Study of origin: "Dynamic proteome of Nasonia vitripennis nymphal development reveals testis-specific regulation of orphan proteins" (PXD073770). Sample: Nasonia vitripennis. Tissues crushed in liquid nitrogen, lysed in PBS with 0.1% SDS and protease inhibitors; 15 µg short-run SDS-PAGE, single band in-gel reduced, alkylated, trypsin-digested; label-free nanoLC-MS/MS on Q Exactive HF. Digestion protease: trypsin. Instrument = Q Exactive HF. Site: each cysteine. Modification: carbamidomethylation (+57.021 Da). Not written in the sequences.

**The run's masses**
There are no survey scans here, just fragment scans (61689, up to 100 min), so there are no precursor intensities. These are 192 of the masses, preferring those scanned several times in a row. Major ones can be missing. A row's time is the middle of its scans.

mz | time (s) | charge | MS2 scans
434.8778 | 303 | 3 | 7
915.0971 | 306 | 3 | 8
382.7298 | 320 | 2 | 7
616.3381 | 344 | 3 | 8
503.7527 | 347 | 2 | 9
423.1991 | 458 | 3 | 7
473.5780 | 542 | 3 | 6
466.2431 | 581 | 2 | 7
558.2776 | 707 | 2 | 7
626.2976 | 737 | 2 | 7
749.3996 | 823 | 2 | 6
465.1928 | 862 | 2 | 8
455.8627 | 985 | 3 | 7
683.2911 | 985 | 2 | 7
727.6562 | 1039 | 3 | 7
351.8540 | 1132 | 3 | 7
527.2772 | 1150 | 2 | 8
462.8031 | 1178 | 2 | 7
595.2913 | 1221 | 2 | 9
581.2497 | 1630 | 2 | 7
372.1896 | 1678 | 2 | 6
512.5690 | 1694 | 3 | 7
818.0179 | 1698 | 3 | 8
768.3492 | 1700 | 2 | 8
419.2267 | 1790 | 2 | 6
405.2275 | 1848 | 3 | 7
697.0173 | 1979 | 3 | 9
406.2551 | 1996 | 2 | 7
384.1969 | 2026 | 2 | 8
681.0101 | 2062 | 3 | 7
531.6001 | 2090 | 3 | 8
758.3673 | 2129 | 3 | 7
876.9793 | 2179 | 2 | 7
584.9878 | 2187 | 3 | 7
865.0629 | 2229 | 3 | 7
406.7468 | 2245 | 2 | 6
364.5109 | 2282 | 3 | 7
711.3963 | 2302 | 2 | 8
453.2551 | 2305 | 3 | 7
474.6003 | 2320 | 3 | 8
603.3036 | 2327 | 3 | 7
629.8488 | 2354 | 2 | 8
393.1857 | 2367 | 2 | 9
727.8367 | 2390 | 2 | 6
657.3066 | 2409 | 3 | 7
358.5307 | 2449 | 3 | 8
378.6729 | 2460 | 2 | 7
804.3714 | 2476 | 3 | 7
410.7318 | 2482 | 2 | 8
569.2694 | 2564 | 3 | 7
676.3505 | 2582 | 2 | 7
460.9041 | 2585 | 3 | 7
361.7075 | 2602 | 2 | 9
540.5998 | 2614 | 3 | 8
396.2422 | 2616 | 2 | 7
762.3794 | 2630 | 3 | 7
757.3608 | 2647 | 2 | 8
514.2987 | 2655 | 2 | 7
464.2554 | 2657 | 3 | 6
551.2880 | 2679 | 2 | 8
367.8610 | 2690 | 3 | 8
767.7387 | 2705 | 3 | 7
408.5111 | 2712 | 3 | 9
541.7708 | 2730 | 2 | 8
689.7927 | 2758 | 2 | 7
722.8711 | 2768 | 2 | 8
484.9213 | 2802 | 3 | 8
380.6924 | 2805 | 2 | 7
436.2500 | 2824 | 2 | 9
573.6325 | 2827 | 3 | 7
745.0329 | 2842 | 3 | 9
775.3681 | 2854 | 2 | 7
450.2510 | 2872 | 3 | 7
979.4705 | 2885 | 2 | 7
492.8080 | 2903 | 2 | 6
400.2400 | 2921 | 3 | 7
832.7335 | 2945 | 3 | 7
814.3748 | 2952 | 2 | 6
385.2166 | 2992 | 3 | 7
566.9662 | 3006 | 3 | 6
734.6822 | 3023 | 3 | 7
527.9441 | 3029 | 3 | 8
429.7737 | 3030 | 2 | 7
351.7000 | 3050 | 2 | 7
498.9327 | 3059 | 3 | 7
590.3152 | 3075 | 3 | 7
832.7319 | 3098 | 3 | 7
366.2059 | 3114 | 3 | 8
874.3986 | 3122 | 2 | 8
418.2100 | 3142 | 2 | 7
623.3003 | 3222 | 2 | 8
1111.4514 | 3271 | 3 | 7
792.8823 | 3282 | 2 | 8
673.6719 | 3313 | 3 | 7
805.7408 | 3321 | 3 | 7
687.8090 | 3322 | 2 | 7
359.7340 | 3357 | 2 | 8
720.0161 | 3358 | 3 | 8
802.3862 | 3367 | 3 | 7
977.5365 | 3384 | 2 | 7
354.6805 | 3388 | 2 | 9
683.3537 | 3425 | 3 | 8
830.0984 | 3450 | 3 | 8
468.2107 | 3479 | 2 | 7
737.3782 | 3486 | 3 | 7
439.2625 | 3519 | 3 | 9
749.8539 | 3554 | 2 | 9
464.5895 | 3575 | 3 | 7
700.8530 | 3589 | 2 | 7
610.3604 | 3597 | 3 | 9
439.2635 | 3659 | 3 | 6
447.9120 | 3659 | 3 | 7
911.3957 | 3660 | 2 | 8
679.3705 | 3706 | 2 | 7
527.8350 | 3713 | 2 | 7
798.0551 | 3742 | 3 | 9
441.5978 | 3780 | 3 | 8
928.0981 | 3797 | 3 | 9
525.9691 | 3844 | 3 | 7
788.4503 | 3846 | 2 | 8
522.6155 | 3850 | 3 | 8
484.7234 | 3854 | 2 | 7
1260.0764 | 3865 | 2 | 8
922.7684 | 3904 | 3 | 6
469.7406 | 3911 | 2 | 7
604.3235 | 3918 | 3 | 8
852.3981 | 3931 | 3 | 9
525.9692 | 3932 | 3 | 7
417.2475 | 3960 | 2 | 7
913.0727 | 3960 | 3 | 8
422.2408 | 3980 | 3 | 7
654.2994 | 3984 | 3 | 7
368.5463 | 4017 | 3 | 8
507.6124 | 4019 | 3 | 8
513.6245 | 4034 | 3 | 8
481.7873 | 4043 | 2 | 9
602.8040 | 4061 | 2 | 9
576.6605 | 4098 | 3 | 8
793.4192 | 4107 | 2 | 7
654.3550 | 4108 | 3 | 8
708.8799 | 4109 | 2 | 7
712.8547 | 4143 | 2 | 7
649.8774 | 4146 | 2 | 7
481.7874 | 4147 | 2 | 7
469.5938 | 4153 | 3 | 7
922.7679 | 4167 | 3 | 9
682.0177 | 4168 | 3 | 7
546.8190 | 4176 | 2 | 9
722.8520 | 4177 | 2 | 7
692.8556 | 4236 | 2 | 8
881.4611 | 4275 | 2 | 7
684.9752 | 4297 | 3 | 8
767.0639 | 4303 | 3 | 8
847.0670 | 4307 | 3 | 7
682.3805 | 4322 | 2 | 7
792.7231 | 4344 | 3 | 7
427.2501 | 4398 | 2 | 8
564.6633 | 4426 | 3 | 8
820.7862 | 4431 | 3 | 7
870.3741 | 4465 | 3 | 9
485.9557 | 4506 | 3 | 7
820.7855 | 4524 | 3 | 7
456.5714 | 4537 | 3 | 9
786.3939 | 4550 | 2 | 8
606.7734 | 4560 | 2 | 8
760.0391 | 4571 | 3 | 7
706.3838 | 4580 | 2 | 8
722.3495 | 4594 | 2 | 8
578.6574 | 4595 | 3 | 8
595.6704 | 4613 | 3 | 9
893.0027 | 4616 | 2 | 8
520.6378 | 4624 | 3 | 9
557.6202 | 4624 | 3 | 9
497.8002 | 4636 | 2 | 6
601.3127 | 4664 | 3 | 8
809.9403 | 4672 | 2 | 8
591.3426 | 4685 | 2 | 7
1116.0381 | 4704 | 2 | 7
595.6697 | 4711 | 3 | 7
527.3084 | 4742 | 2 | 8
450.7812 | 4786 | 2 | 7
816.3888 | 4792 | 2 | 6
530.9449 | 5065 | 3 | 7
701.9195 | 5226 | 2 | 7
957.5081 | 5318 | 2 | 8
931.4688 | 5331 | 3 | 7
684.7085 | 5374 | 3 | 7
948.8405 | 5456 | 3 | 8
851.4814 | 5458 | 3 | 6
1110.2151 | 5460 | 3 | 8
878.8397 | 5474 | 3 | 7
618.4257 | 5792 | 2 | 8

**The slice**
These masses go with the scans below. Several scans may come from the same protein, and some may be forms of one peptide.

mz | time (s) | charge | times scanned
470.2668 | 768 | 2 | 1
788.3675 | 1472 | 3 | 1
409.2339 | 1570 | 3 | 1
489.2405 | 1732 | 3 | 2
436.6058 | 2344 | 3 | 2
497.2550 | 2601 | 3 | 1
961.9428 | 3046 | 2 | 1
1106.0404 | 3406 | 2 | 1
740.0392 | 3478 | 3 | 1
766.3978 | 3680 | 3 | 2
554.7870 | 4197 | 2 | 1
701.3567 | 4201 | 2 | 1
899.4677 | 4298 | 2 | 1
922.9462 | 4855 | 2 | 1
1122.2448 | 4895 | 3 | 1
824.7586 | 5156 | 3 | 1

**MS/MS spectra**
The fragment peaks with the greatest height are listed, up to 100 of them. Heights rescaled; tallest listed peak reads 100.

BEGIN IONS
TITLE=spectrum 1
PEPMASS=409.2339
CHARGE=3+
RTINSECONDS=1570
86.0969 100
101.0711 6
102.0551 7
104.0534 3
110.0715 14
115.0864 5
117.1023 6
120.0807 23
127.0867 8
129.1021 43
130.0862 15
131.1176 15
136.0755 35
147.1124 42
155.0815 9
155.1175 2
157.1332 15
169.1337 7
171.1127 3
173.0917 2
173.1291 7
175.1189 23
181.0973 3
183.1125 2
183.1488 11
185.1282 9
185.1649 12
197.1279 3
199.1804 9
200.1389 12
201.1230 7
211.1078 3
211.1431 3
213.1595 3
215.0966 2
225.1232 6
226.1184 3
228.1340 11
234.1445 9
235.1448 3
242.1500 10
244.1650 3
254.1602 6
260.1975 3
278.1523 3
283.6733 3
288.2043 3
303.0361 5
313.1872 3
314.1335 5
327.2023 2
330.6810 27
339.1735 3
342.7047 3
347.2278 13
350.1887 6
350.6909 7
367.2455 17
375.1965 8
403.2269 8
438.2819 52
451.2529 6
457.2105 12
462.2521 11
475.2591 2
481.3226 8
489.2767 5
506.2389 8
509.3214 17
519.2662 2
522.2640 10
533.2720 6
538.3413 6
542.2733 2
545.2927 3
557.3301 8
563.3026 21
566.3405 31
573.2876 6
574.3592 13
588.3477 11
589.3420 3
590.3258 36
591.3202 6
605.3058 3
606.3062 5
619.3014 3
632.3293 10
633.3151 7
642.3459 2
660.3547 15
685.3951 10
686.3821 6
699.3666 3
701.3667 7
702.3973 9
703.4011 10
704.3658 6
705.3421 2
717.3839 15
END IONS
Labelled peaks: 147.1124 is y1, 234.1445 is y2, 347.2278 is y3, 462.2521 is y4, 563.3026 is y5, 660.3547 is y6, 330.6810 is y6 2+, 254.1602 is b2, 367.2455 is b3, 438.2819 is b4, 509.3214 is b5, 566.3405 is b6, 283.6733 is b6 2+, 129.1021 is y1-H2O, 130.0862 is y1-NH3, 545.2927 is y5-H2O, 642.3459 is y6-H2O, 699.3666 is y7-H2O, 350.1887 is y7-H2O 2+, 175.1189 is b3-H2O 2+, 481.3226 is a5, 538.3413 is a6, 403.2269 is p-H2O 3+, 127.0867 is int(GP-CO), 155.0815 is int(GP), 157.1332 is int(LA-CO), 173.1291 is int(LS-CO), 183.1125 is int(LS-H2O), 183.1488 is int(PL-CO), 185.1282 is int(LA), 201.1230 is int(LS), 211.1431 is int(PL), 226.1184 is int(AGP), 313.1872 is int(LAAG), 314.1335 is int(PTD), 86.0969 is L/I immonium
Top candidate: RPLAAGPTDLSK [confident, 99%]
Protein: E3 SUMO-protein ligase RanBP2 (100120774, A0A7M7H287)

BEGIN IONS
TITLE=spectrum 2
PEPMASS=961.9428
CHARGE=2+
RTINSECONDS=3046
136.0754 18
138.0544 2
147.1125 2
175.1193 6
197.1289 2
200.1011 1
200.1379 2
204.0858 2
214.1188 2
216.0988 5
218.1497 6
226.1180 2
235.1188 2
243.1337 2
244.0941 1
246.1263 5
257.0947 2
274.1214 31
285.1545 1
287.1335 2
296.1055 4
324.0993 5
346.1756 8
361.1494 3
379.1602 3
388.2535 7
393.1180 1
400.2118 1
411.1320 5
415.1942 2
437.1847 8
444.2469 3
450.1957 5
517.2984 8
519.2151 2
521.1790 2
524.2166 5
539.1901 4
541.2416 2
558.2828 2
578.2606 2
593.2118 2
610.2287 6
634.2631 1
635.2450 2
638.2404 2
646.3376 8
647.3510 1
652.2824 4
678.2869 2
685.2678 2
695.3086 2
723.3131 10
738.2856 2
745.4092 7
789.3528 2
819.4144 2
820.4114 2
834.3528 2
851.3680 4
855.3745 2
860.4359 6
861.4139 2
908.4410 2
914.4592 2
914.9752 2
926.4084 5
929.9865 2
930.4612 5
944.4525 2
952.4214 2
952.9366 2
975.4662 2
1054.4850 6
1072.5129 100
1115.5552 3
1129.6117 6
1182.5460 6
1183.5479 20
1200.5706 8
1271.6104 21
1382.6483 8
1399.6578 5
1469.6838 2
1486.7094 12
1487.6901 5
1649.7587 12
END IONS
Labelled peaks: 147.1125 is y1, 218.1497 is y2, 388.2535 is y4, 517.2984 is y5, 646.3376 is y6, 745.4092 is y7, 860.4359 is y8, 975.4662 is y9, 1072.5129 is y10, 1200.5706 is y11, 1271.6104 is y12, 1399.6578 is y13, 1486.7094 is y14, 1649.7587 is y15, 274.1214 is b2, 437.1847 is b3, 524.2166 is b4, 652.2824 is b5, 723.3131 is b6, 851.3680 is b7, 200.1379 is y2-H2O, 1183.5479 is y11-NH3, 1382.6483 is y13-NH3, 1469.6838 is y14-NH3, 634.2631 is b5-H2O, 635.2450 is b5-NH3, 834.3528 is b7-NH3, 246.1263 is a2, 952.9366 is p-H2O 2+, 200.1011 is int(QA), 216.0988 is int(SQ), 226.1180 is int(QP), 287.1335 is int(SQA), 296.1055 is int(CY-CO), 324.0993 is int(CY), 361.1494 is int(YSQ-H2O), 379.1602 is int(YSQ), 411.1320 is int(CYS), 415.1942 is int(SQAQ), 450.1957 is int(YSQA), 539.1901 is int(CYSQ), 685.2678 is int(PDDVEE), 136.0754 is Y immonium
Top candidate: ICYSQAQPDDVEEGLAK [confident, 99%]
Protein: Aminotransferase class I/classII large domain-containing protein (A0A7M7QAB3)

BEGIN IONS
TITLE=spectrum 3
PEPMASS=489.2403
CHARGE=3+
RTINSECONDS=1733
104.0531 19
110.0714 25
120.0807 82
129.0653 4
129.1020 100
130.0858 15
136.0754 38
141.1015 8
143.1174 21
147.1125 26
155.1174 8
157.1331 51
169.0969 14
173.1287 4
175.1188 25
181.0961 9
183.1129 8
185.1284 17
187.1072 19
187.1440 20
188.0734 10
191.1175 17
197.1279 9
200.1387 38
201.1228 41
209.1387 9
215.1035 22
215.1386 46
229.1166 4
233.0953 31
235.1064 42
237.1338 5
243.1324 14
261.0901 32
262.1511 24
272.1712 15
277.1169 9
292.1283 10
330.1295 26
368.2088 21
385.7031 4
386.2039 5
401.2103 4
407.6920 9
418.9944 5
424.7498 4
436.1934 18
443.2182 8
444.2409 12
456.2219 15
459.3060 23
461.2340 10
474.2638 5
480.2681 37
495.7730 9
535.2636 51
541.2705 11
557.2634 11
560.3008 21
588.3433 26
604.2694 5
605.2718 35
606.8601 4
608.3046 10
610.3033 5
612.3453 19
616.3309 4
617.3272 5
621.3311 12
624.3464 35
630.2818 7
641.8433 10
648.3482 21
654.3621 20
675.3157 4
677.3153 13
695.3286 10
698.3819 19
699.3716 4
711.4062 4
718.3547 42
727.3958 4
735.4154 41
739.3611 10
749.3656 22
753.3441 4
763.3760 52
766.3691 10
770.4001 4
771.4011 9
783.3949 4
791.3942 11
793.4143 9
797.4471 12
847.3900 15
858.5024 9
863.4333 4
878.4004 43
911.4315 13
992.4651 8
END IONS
Labelled peaks: 147.1125 is y1, 461.2340 is y4, 608.3046 is y5, 695.3286 is y6, 766.3691 is y7, 992.4651 is y9, 185.1284 is b2, 237.1338 is b4 2+, 770.4001 is b7, 385.7031 is b7 2+, 129.1020 is y1-H2O, 130.0858 is y1-NH3, 187.1072 is y2-NH3, 443.2182 is y4-H2O, 677.3153 is y6-H2O, 878.4004 is y8-NH3, 456.2219 is b4-NH3, 157.1331 is a2, 120.0807 is F immonium, 386.2039 is b7 2+ iso1, 771.4011 is b7 iso1
Top candidate: ALKCPEASFEQGK selected as M+1 [probable, 90%]
Protein: E3 SUMO-protein ligase RanBP2 (100120774, A0A7M7H287)

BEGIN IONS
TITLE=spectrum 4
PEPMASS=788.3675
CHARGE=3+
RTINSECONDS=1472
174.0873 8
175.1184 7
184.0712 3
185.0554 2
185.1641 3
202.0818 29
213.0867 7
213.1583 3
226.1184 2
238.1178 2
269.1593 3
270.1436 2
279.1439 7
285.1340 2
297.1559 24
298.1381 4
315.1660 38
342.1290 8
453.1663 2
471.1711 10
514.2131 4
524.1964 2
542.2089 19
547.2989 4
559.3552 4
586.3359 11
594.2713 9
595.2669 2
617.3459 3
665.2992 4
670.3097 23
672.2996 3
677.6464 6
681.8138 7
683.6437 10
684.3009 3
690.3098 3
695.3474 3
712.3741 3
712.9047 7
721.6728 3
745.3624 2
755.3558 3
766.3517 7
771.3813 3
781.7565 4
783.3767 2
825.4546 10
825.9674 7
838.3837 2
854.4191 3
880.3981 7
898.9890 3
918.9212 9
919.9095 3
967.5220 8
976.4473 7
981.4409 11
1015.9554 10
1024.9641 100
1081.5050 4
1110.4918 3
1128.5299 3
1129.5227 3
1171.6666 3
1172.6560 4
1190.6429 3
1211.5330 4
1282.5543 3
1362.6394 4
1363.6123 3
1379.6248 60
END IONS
Labelled peaks: 594.2713 is y6, 665.2992 is y7, 766.3517 is y8, 880.3981 is y9, 981.4409 is y10, 1110.4918 is y11, 1211.5330 is y12, 1282.5543 is y13, 1379.6248 is y14, 690.3098 is y14 2+, 854.4191 is y17 2+, 918.9212 is y18 2+, 976.4473 is y19 2+, 1024.9641 is y20 2+, 683.6437 is y20 3+, 202.0818 is b2, 315.1660 is b3, 1081.5050 is b10, 681.8138 is y14-NH3 2+, 745.3624 is y15-H2O 2+, 1015.9554 is y20-H2O 2+, 184.0712 is b2-H2O, 185.0554 is b2-NH3, 297.1559 is b3-H2O, 298.1381 is b3-NH3, 919.9095 is b18-H2O 2+, 174.0873 is a2, 213.0867 is int(PD), 270.1436 is int(PAT), 342.1290 is int(PDE), 471.1711 is int(PDEE), 542.2089 is int(PDEEA)
Top candidate: NSLPDEEAKPATETNTASSGTDK [confident, 99%]
Protein: E3 SUMO-protein ligase RanBP2 (100120774, A0A7M7H287)

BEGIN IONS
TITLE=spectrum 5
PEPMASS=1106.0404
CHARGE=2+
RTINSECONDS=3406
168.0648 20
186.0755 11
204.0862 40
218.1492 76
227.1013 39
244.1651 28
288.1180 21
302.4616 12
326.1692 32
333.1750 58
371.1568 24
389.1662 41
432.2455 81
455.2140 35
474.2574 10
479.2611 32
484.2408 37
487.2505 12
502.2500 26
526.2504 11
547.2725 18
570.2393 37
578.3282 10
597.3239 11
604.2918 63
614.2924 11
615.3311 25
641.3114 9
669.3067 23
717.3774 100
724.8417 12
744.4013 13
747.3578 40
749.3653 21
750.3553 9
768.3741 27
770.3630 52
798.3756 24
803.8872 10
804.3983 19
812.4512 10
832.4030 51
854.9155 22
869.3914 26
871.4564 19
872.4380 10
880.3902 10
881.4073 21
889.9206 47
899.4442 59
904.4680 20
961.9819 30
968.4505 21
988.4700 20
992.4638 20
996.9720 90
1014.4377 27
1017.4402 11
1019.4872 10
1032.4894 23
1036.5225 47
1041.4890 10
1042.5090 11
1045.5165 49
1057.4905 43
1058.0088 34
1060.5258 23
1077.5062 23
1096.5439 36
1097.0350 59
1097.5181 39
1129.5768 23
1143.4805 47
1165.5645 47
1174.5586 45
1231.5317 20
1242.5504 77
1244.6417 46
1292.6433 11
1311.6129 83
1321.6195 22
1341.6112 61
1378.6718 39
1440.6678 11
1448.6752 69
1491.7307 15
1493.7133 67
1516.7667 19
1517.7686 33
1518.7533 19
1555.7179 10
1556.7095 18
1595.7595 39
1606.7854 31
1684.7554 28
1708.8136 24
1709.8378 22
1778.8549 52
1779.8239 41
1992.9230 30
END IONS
Labelled peaks: 218.1492 is y2, 333.1750 is y3, 432.2455 is y4, 547.2725 is y5, 604.2918 is y6, 717.3774 is y7, 832.4030 is y8, 1045.5165 is y11, 1174.5586 is y12, 1311.6129 is y13, 1448.6752 is y14, 724.8417 is y14 2+, 1595.7595 is y15, 798.3756 is y15 2+, 1708.8136 is y16, 854.9155 is y16 2+, 961.9819 is y18 2+, 1019.4872 is y19 2+, 288.1180 is b3, 389.1662 is b4, 502.2500 is b5, 615.3311 is b6, 1036.5225 is b9, 1165.5645 is b10, 1378.6718 is b13, 1493.7133 is b14, 747.3578 is b14 2+, 1606.7854 is b15, 803.8872 is b15 2+, 1778.8549 is b17, 889.9206 is b17 2+, 1992.9230 is b19, 996.9720 is b19 2+, 1032.4894 is b20 2+, 371.1568 is b4-H2O, 484.2408 is b5-H2O, 597.3239 is b6-H2O, 744.4013 is b7-H2O, 474.2574 is a5, 1096.5439 is p-H2O 2+, 1097.0350 is p-NH3 2+
Top candidate: TADTILFHHEGGVDIGDVDAK selected as M+1 [probable, 90%]
Protein: ATP-citrate synthase (100119651, A0A7M7H182)

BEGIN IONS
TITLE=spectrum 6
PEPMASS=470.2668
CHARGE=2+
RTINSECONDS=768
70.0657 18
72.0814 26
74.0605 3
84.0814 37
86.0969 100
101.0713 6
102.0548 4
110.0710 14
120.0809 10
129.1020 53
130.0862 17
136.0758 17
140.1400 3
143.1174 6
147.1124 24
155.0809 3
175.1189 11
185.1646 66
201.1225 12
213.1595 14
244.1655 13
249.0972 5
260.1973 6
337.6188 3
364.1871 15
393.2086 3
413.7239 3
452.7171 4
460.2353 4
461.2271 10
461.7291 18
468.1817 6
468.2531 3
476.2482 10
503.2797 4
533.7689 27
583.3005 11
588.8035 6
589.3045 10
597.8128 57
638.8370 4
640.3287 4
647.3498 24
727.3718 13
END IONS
Labelled peaks: 147.1124 is y1, 260.1973 is y2, 503.2797 is y4, 727.3718 is y6, 364.1871 is y6 2+, 413.7239 is y7 2+, 213.1595 is b2, 129.1020 is y1-H2O, 130.0862 is y1-NH3, 185.1646 is a2, 468.1817 is int(SHNE), 72.0814 is V immonium, 84.0814 is K-NH3 immonium, 86.0969 is L/I immonium, 102.0548 is E immonium, 110.0710 is H immonium
Top candidate: LVSHNELK [confident, 99%]
Protein: E3 SUMO-protein ligase RanBP2 (100120774, A0A7M7H287)

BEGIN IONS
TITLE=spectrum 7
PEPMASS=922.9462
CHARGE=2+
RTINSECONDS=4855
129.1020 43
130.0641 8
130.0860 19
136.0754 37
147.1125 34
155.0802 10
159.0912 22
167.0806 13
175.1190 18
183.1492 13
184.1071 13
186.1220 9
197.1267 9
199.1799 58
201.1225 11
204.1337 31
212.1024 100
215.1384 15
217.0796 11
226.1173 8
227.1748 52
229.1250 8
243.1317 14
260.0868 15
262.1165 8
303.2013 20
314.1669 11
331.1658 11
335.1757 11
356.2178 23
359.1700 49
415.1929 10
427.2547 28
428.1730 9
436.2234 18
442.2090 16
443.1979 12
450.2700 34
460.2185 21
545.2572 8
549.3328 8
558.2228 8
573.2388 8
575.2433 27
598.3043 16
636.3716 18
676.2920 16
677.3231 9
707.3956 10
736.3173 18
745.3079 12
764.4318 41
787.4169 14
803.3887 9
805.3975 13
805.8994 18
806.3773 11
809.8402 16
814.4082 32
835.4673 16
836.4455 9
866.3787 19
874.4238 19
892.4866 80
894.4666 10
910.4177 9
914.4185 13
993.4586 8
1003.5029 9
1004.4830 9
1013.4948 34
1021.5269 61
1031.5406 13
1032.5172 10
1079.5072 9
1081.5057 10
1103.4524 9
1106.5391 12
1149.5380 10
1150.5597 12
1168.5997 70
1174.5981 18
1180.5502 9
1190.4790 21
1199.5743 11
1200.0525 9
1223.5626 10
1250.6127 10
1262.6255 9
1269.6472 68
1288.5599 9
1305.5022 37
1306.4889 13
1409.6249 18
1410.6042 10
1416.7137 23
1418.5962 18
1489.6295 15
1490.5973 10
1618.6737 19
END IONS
Labelled peaks: 147.1125 is y1, 303.2013 is y3, 450.2700 is y4, 549.3328 is y5, 636.3716 is y6, 764.4318 is y8, 835.4673 is y9, 892.4866 is y10, 1021.5269 is y11, 1168.5997 is y12, 1269.6472 is y13, 1416.7137 is y14, 814.4082 is y16 2+, 217.0796 is b2, 428.1730 is b4, 575.2433 is b5, 676.2920 is b6, 129.1020 is y1-H2O, 130.0860 is y1-NH3, 805.3975 is y16-H2O 2+, 805.8994 is y16-NH3 2+, 558.2228 is b5-NH3, 359.1700 is int(PNF), 460.2185 is int(PNFT)
Top candidate: TDPNFTFEGAGASVFGVK selected as M+1 [confident, 98%]
Protein: E3 SUMO-protein ligase RanBP2 (100120774, A0A7M7H287)

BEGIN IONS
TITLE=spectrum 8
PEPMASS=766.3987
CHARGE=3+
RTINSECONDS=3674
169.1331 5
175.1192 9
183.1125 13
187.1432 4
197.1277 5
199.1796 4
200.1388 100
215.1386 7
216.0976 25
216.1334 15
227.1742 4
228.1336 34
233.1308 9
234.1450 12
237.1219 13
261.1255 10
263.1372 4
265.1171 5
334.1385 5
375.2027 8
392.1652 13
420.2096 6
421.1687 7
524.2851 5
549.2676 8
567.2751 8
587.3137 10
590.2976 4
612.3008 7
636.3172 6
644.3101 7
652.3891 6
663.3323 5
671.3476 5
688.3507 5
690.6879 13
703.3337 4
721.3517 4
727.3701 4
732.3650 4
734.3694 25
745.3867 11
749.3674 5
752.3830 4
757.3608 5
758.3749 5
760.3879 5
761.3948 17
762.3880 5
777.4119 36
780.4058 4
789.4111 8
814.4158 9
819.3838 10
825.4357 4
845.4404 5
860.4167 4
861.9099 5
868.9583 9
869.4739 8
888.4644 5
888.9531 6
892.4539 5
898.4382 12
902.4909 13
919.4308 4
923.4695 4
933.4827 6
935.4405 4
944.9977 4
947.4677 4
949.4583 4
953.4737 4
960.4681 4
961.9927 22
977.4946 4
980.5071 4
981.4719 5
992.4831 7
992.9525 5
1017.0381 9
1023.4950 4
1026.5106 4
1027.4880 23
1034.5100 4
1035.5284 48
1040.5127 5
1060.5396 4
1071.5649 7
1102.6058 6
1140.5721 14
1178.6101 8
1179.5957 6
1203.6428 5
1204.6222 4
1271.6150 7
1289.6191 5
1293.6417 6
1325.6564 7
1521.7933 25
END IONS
Labelled peaks: 234.1450 is y2, 420.2096 is y4, 567.2751 is y5, 777.4119 is y7, 1178.6101 is y11, 1325.6564 is y12, 663.3323 is y12 2+, 1521.7933 is y14, 761.3948 is y14 2+, 825.4357 is y15 2+, 868.9583 is y16 2+, 933.4827 is y17 2+, 961.9927 is y18 2+, 1035.5284 is y19 2+, 690.6879 is y19 3+, 228.1336 is b2, 375.2027 is b3, 216.1334 is y2-H2O, 549.2676 is y5-H2O, 953.4737 is y18-NH3 2+, 1026.5106 is y19-H2O 2+, 758.3749 is b7-H2O, 644.3101 is b12-H2O 2+, 752.3830 is b14-NH3 2+, 200.1388 is a2, 760.3879 is p-H2O 3+, 169.1331 is int(PV-CO), 197.1277 is int(PV), 334.1385 is int(FGE), 421.1687 is int(FGES)
Top candidate: NIFGESKPVFGESKPIFGESK [confident, 99%]
Protein: E3 SUMO-protein ligase RanBP2 (100120774, A0A7M7H287)

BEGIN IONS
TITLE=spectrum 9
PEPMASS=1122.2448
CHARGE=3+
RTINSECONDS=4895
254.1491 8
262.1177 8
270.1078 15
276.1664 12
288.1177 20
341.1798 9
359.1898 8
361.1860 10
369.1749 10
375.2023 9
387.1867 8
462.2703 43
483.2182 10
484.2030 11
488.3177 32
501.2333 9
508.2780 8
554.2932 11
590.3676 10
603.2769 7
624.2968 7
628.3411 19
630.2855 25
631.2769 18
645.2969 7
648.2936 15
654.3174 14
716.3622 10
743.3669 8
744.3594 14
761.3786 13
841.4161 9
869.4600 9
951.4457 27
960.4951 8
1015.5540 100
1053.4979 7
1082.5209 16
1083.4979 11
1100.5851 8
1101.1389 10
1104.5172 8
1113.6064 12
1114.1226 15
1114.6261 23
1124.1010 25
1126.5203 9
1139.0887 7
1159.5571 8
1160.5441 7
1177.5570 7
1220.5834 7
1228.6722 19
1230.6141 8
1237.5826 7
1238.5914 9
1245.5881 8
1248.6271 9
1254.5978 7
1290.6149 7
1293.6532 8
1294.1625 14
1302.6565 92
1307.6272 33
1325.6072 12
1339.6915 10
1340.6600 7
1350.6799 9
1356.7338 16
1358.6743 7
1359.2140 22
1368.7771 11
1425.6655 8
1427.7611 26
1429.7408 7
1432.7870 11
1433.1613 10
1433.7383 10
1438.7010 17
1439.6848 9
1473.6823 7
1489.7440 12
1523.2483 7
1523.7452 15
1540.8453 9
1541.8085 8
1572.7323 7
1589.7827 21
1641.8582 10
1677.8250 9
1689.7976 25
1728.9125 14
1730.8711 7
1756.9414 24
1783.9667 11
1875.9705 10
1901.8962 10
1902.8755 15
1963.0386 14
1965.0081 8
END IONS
Labelled peaks: 462.2703 is y4, 590.3676 is y5, 1015.5540 is y9, 508.2780 is y9 2+, 1114.6261 is y10, 1228.6722 is y11, 1356.7338 is y12, 1427.7611 is y13, 1540.8453 is y14, 1728.9125 is y16, 1875.9705 is y17, 1963.0386 is y18, 1139.0887 is y21 2+, 1302.6565 is y24 2+, 1359.2140 is y25 2+, 288.1177 is b3, 387.1867 is b4, 501.2333 is b5, 648.2936 is b6, 761.3786 is b7, 1489.7440 is b14, 1339.6915 is y12-NH3, 1293.6532 is y24-H2O 2+, 1294.1625 is y24-NH3 2+, 1350.6799 is y25-NH3 2+, 270.1078 is b3-H2O, 369.1749 is b4-H2O, 483.2182 is b5-H2O, 484.2030 is b5-NH3, 630.2855 is b6-H2O, 631.2769 is b6-NH3, 743.3669 is b7-H2O, 744.3594 is b7-NH3, 841.4161 is b8-NH3, 359.1898 is a4, 262.1177 is int(NF), 361.1860 is int(VNF), 375.2023 is int(NFL), 554.2932 is int(PAEQK)
Top candidate: ESAVNFLPTENSLSFSTLAQNVPAEQKPAFK [confident, 99%]
Protein: E3 SUMO-protein ligase RanBP2 (100120774, A0A7M7H287)

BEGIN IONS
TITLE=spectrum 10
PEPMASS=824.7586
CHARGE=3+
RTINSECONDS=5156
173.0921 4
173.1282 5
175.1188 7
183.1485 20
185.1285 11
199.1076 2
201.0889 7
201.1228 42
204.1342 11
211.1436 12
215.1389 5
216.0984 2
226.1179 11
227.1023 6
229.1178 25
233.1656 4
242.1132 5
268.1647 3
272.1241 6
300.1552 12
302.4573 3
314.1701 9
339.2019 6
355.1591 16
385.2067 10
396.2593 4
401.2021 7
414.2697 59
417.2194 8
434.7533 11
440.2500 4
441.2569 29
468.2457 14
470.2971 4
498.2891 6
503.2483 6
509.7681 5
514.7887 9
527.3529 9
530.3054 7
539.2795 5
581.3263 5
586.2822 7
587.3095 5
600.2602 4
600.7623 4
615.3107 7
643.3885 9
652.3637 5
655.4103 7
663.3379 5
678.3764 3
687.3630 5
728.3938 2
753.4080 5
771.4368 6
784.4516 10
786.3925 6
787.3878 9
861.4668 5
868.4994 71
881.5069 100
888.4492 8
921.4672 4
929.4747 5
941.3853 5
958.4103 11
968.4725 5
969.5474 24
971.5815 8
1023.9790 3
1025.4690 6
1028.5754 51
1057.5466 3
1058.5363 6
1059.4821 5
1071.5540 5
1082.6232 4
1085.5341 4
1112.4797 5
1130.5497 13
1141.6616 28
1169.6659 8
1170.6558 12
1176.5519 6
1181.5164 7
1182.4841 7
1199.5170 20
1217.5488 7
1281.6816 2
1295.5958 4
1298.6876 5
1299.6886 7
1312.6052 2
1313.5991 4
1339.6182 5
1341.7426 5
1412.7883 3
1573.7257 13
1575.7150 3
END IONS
Labelled peaks: 204.1342 is y2, 414.2697 is y4, 527.3529 is y5, 655.4103 is y6, 784.4516 is y7, 881.5069 is y8, 441.2569 is y8 2+, 1028.5754 is y9, 514.7887 is y9 2+, 1141.6616 is y10, 229.1178 is b2, 300.1552 is b3, 401.2021 is b4, 586.2822 is b6, 958.4103 is b9, 396.2593 is y4-H2O, 941.3853 is b9-NH3, 1112.4797 is b11-H2O, 1199.5170 is b12-H2O, 1312.6052 is b13-H2O, 1573.7257 is b15-NH3, 201.1228 is a2, 173.0921 is int(AT), 183.1485 is int(LP-CO), 199.1076 is int(PE-CO), 211.1436 is int(LP), 216.0984 is int(TN), 227.1023 is int(PE), 268.1647 is int(PLG), 339.2019 is int(QLP), 355.1591 is int(PEQ), 468.2457 is int(PEQL), 678.3764 is int(PEQLPL), 1313.5991 is b13-H2O iso1
Top candidate: DIATNAENETASIIFPEQLPLGK selected as M+1 [probable, 90%]
Protein: Aminopeptidase (A0A7M7H8G4)
Apparently also in the isolation window: LAEALTATASQLESLTPQLINAGR, charge 3, m/z 823.45; its peaks: 175.1188 is y1, 185.1285 is b2, 314.1701 is b3, 385.2067 is b4, 417.2194 is y4, 498.2891 is b5, 530.3054 is y5, 643.3885 is y6, 868.4994 is y8, 969.5474 is y9, 1057.5466 is b11, 1082.6232 is y10, 1169.6659 is y11

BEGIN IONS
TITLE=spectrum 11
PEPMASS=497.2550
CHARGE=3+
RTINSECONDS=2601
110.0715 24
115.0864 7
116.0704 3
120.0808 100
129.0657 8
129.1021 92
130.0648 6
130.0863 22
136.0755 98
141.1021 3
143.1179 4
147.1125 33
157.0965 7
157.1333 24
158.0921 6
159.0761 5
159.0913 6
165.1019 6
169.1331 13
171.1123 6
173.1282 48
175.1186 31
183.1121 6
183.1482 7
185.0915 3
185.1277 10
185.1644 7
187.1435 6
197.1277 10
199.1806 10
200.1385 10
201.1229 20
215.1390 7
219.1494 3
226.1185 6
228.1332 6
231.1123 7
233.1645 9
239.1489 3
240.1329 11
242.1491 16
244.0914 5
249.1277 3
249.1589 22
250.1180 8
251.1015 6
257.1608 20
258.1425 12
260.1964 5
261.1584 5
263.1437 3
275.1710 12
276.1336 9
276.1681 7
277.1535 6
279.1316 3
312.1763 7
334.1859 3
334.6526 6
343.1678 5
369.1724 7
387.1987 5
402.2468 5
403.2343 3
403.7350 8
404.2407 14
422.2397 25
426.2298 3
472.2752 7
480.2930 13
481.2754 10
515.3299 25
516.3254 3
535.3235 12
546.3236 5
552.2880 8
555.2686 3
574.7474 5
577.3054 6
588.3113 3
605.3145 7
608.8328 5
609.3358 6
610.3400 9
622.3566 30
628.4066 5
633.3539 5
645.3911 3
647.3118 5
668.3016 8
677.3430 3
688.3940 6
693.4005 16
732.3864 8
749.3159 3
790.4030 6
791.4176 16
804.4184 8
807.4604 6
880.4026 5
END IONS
Labelled peaks: 147.1125 is y1, 275.1710 is y2, 422.2397 is y3, 535.3235 is y4, 622.3566 is y5, 693.4005 is y6, 276.1681 is b2, 668.3016 is b5, 334.6526 is b5 2+, 129.1021 is y1-H2O, 130.0863 is y1-NH3, 257.1608 is y2-H2O, 258.1425 is y2-NH3, 804.4184 is y7-NH3, 120.0808 is F immonium, 136.0755 is Y immonium
Top candidate: FKNYDQASLFQK selected as M+1 [confident, 99%]
Protein: E3 SUMO-protein ligase RanBP2 (100120774, A0A7M7H287)

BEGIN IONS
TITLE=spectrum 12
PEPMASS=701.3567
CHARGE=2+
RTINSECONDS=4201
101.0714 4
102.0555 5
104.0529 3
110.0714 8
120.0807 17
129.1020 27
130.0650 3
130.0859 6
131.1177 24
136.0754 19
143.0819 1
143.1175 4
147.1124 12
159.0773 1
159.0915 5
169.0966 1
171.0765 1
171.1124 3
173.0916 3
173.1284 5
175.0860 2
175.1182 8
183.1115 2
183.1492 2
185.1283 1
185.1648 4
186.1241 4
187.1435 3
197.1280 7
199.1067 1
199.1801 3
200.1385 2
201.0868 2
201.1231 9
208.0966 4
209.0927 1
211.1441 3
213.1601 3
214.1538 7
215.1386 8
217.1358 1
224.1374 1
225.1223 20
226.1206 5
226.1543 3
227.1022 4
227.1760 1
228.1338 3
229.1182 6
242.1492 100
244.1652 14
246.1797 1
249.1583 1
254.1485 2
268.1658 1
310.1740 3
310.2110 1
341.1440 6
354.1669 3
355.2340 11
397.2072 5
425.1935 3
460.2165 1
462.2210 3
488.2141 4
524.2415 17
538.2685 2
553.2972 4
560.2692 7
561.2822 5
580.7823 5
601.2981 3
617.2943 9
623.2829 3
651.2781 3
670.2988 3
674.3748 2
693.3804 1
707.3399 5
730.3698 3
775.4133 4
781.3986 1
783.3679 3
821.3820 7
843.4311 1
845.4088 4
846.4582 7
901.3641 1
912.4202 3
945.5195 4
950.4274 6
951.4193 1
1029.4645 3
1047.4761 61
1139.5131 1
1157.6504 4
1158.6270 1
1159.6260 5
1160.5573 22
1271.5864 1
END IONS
Labelled peaks: 147.1124 is y1, 310.1740 is y2, 397.2072 is y3, 560.2692 is y4, 707.3399 is y5, 821.3820 is y6, 950.4274 is y7, 1047.4761 is y8, 524.2415 is y8 2+, 1160.5573 is y9, 580.7823 is y9 2+, 242.1492 is b2, 355.2340 is b3, 129.1020 is y1-H2O, 130.0859 is y1-NH3, 1029.4645 is y8-H2O, 1271.5864 is y10-NH3, 224.1374 is b2-H2O, 225.1223 is b2-NH3, 214.1538 is a2, 183.1492 is int(LP-CO), 199.1067 is int(PE-CO), 209.0927 is int(PE-H2O), 211.1441 is int(LP), 227.1022 is int(PE), 341.1440 is int(PEN), 488.2141 is int(PENF), 651.2781 is int(PENFY), 101.0714 is Q immonium, 102.0555 is E immonium, 120.0807 is F immonium, 136.0754 is Y immonium
Top candidate: LQLPENFYSYK [confident, 99%]
Protein: E3 SUMO-protein ligase RanBP2 (100120774, A0A7M7H287)
Apparently also in the isolation window: VNHGFDIESTGVATIVDAEK, charge 3, m/z 701.35; its peaks: 462.2210 is y4, 561.2822 is y5, 674.3748 is y6, 775.4133 is y7, 846.4582 is y8, 912.4202 is b8, 945.5195 is y9

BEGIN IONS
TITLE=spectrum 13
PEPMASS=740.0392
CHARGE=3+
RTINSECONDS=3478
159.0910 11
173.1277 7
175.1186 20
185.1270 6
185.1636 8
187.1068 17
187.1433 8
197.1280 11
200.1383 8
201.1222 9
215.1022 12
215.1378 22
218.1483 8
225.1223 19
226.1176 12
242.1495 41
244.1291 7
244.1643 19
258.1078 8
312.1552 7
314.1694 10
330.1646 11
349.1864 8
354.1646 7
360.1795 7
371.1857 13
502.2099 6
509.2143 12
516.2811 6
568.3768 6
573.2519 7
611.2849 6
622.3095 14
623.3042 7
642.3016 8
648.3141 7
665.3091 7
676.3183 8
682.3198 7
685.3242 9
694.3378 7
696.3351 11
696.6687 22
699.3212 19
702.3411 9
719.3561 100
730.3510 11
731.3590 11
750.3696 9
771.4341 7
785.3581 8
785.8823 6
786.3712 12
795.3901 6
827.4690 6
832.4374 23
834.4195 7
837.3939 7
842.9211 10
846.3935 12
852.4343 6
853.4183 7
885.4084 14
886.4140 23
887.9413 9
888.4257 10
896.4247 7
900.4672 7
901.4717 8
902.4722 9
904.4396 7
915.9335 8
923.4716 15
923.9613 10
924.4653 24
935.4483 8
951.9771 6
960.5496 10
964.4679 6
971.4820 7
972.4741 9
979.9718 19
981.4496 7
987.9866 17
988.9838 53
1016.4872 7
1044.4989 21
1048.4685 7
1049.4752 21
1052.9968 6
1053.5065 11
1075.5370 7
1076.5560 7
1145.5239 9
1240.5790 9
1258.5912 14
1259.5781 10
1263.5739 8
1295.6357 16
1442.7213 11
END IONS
Labelled peaks: 218.1483 is y2, 349.1864 is y3, 509.2143 is y4, 622.3095 is y5, 719.3561 is y6, 360.1795 is y6 2+, 832.4374 is y7, 960.5496 is y8, 1075.5370 is y9, 1295.6357 is y11, 648.3141 is y11 2+, 1442.7213 is y12, 842.9211 is y14 2+, 924.4653 is y15 2+, 988.9838 is y16 2+, 1052.9968 is y17 2+, 242.1495 is b2, 371.1857 is b3, 923.4716 is b7, 1258.5912 is b10, 750.3696 is b12 2+, 935.4483 is b15 2+, 200.1383 is y2-H2O, 201.1222 is y2-NH3, 702.3411 is y6-NH3, 834.4195 is y14-NH3 2+, 915.9335 is y15-NH3 2+, 979.9718 is y16-H2O 2+, 1044.4989 is y17-NH3 2+, 225.1223 is b2-NH3, 354.1646 is b3-NH3, 1240.5790 is b10-H2O, 685.3242 is b11-NH3 2+, 244.1291 is int(DK), 258.1078 is int(QE), 502.2099 is int(PLCM), 573.2519 is int(PLCMA), 1053.5065 is y17 2+ iso1
Top candidate: IQEYNKFGYDKLPLCMAK [confident, 99%]
Protein: C-1-tetrahydrofolate synthase, cytoplasmic (A0A7M7QCK2)

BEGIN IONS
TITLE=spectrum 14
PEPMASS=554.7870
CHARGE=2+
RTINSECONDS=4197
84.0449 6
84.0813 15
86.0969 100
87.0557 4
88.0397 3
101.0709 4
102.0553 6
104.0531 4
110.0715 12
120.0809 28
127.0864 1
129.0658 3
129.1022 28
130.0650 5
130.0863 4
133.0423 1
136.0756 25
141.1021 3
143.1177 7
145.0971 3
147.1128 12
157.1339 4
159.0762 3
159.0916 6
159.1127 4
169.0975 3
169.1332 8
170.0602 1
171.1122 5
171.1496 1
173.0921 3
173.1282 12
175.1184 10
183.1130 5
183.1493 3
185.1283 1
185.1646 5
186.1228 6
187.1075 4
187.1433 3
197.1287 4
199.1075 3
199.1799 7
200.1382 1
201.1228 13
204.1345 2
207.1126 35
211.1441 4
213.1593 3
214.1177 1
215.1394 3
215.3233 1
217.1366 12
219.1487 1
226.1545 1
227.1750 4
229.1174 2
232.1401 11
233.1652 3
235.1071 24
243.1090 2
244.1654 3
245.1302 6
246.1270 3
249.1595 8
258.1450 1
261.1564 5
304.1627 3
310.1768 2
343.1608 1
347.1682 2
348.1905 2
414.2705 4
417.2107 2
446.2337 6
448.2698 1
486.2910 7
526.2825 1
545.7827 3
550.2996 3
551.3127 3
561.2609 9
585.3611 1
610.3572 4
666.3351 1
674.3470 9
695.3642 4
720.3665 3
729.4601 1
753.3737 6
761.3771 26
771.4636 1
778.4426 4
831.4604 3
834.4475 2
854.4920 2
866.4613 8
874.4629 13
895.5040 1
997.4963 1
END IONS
Labelled peaks: 175.1184 is y1, 232.1401 is y2, 347.1682 is y3, 446.2337 is y4, 561.2609 is y5, 674.3470 is y6, 761.3771 is y7, 874.4629 is y8, 235.1071 is b2, 348.1905 is b3, 417.2107 is b4-H2O, 207.1126 is a2, 545.7827 is p-H2O 2+, 173.1282 is int(LS-CO), 183.1130 is int(LS-H2O), 201.1228 is int(LS), 229.1174 is int(LD), 86.0969 is L/I immonium, 88.0397 is D immonium, 120.0809 is F immonium
Top candidate: SFLSLDVDGR [confident, 99%]
Protein: Aminotransferase class I/classII large domain-containing protein (A0A7M7QAB3)

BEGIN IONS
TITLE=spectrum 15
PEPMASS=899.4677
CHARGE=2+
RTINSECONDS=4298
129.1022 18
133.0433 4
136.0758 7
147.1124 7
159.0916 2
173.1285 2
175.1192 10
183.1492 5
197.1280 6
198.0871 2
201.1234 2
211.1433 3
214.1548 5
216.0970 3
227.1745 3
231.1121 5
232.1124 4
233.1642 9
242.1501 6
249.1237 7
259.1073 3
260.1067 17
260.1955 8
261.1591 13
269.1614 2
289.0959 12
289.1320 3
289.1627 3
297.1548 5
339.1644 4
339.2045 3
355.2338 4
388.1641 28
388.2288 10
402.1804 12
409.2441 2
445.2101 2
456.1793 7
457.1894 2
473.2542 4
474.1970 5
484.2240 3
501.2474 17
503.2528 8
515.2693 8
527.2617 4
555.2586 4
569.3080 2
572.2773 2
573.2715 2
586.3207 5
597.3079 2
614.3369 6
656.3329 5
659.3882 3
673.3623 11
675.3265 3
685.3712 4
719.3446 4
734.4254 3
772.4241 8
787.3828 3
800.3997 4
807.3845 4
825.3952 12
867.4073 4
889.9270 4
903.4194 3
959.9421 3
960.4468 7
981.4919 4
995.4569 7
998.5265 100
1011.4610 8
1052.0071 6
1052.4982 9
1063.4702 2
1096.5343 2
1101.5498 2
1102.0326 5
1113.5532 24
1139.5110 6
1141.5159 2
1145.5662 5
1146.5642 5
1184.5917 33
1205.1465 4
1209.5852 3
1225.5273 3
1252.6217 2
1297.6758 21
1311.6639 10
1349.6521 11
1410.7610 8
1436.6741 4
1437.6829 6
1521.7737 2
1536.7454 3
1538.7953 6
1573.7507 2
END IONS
Labelled peaks: 175.1192 is y1, 289.1627 is y2, 388.2288 is y3, 503.2528 is y4, 673.3623 is y6, 772.4241 is y7, 998.5265 is y9, 1113.5532 is y10, 1184.5917 is y11, 1297.6758 is y12, 1410.7610 is y13, 260.1067 is b2, 388.1641 is b3, 501.2474 is b4, 614.3369 is b5, 685.3712 is b6, 800.3997 is b7, 656.3329 is y6-NH3, 981.4919 is y9-NH3, 1096.5343 is y10-NH3, 484.2240 is b4-NH3, 597.3079 is b5-NH3, 232.1124 is a2, 473.2542 is a4, 214.1548 is int(QL-CO), 227.1745 is int(LL), 242.1501 is int(QL), 289.0959 is int(CQ), 355.2338 is int(QLL), 402.1804 is int(CQL), 133.0433 is C(cam) immonium
Top candidate: VCQLLADPEVGIDVNR [probable, 90%]
Protein: E3 SUMO-protein ligase RanBP2 (100120774, A0A7M7H287)

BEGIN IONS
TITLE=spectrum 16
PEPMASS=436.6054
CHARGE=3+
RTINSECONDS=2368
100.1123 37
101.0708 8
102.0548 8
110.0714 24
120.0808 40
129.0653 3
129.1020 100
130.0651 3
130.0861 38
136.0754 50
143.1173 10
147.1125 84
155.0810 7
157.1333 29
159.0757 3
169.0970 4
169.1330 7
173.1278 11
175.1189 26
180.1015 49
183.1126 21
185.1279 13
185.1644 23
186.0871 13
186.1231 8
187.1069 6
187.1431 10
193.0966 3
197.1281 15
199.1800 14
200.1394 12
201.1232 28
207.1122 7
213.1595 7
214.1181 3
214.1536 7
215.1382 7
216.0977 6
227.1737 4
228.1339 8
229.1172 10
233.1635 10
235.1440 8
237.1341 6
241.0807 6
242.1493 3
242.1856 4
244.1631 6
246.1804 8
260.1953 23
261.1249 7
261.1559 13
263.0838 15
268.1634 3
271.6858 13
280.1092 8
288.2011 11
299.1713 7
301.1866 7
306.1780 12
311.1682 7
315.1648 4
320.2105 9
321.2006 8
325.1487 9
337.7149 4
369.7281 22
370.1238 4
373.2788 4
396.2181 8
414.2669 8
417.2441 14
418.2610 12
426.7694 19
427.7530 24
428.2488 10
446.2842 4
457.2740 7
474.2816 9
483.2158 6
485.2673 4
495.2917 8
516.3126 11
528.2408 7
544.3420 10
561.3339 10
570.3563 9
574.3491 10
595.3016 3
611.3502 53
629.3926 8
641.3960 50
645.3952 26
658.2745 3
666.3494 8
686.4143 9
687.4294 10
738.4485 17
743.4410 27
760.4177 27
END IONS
Labelled peaks: 147.1125 is y1, 246.1804 is y2, 244.1631 is y4 2+, 544.3420 is y5, 641.3960 is y6, 321.2006 is y6 2+, 738.4485 is y7, 369.7281 is y7 2+, 242.1856 is b2, 457.2740 is b4, 570.3563 is b5, 129.1020 is y1-H2O, 130.0861 is y1-NH3, 101.0708 is Q immonium
Top candidate: LKQSLPPGLQVK [confident, 99%]
Protein: Large ribosomal subunit protein eL38 (100118041, A0A7M7LV11)

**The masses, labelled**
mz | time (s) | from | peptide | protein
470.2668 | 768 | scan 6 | LVSHNELK | E3 SUMO-protein ligase RanBP2 (A0A7M7H287)
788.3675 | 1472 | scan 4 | NSLPDEEAKPATETNTASSGTDK | E3 SUMO-protein ligase RanBP2 (A0A7M7H287)
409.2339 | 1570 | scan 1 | RPLAAGPTDLSK | E3 SUMO-protein ligase RanBP2 (A0A7M7H287)
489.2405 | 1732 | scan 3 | ALKCPEASFEQGK selected as M+1 | E3 SUMO-protein ligase RanBP2 (A0A7M7H287)
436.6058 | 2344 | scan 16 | LKQSLPPGLQVK | Large ribosomal subunit protein eL38 (A0A7M7LV11)
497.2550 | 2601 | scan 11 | FKNYDQASLFQK selected as M+1 | E3 SUMO-protein ligase RanBP2 (A0A7M7H287)
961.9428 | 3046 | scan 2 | ICYSQAQPDDVEEGLAK | Aminotransferase class I/classII large domain-containing protein (A0A7M7QAB3)
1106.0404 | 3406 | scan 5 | TADTILFHHEGGVDIGDVDAK selected as M+1 | ATP-citrate synthase (A0A7M7H182)
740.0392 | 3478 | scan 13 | IQEYNKFGYDKLPLCMAK | C-1-tetrahydrofolate synthase, cytoplasmic (A0A7M7QCK2)
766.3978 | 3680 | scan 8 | NIFGESKPVFGESKPIFGESK | E3 SUMO-protein ligase RanBP2 (A0A7M7H287)
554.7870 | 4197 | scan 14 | SFLSLDVDGR | Aminotransferase class I/classII large domain-containing protein (A0A7M7QAB3)
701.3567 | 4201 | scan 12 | LQLPENFYSYK | E3 SUMO-protein ligase RanBP2 (A0A7M7H287)
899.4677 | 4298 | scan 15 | VCQLLADPEVGIDVNR | E3 SUMO-protein ligase RanBP2 (A0A7M7H287)
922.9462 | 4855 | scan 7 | TDPNFTFEGAGASVFGVK selected as M+1 | E3 SUMO-protein ligase RanBP2 (A0A7M7H287)
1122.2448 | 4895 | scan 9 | ESAVNFLPTENSLSFSTLAQNVPAEQKPAFK | E3 SUMO-protein ligase RanBP2 (A0A7M7H287)
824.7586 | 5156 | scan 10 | DIATNAENETASIIFPEQLPLGK selected as M+1 | Aminopeptidase (A0A7M7H8G4)

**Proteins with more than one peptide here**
- Scans 1, 3, 4, 6, 7, 8, 9, 11, 12 and 15: 10 peptides of E3 SUMO-protein ligase RanBP2 (100120774, A0A7M7H287). These scans cover residues 99-114, 424-431, 697-709, 1398-1420, 1525-1536, 1635-1646, 2135-2145, 2328-2348 and 2521-2569 of its 2907 residues.
- Scans 2 and 14: 2 peptides of Aminotransferase class I/classII large domain-containing protein (A0A7M7QAB3). These scans cover residues 302-311 and 458-474 of its 494 residues.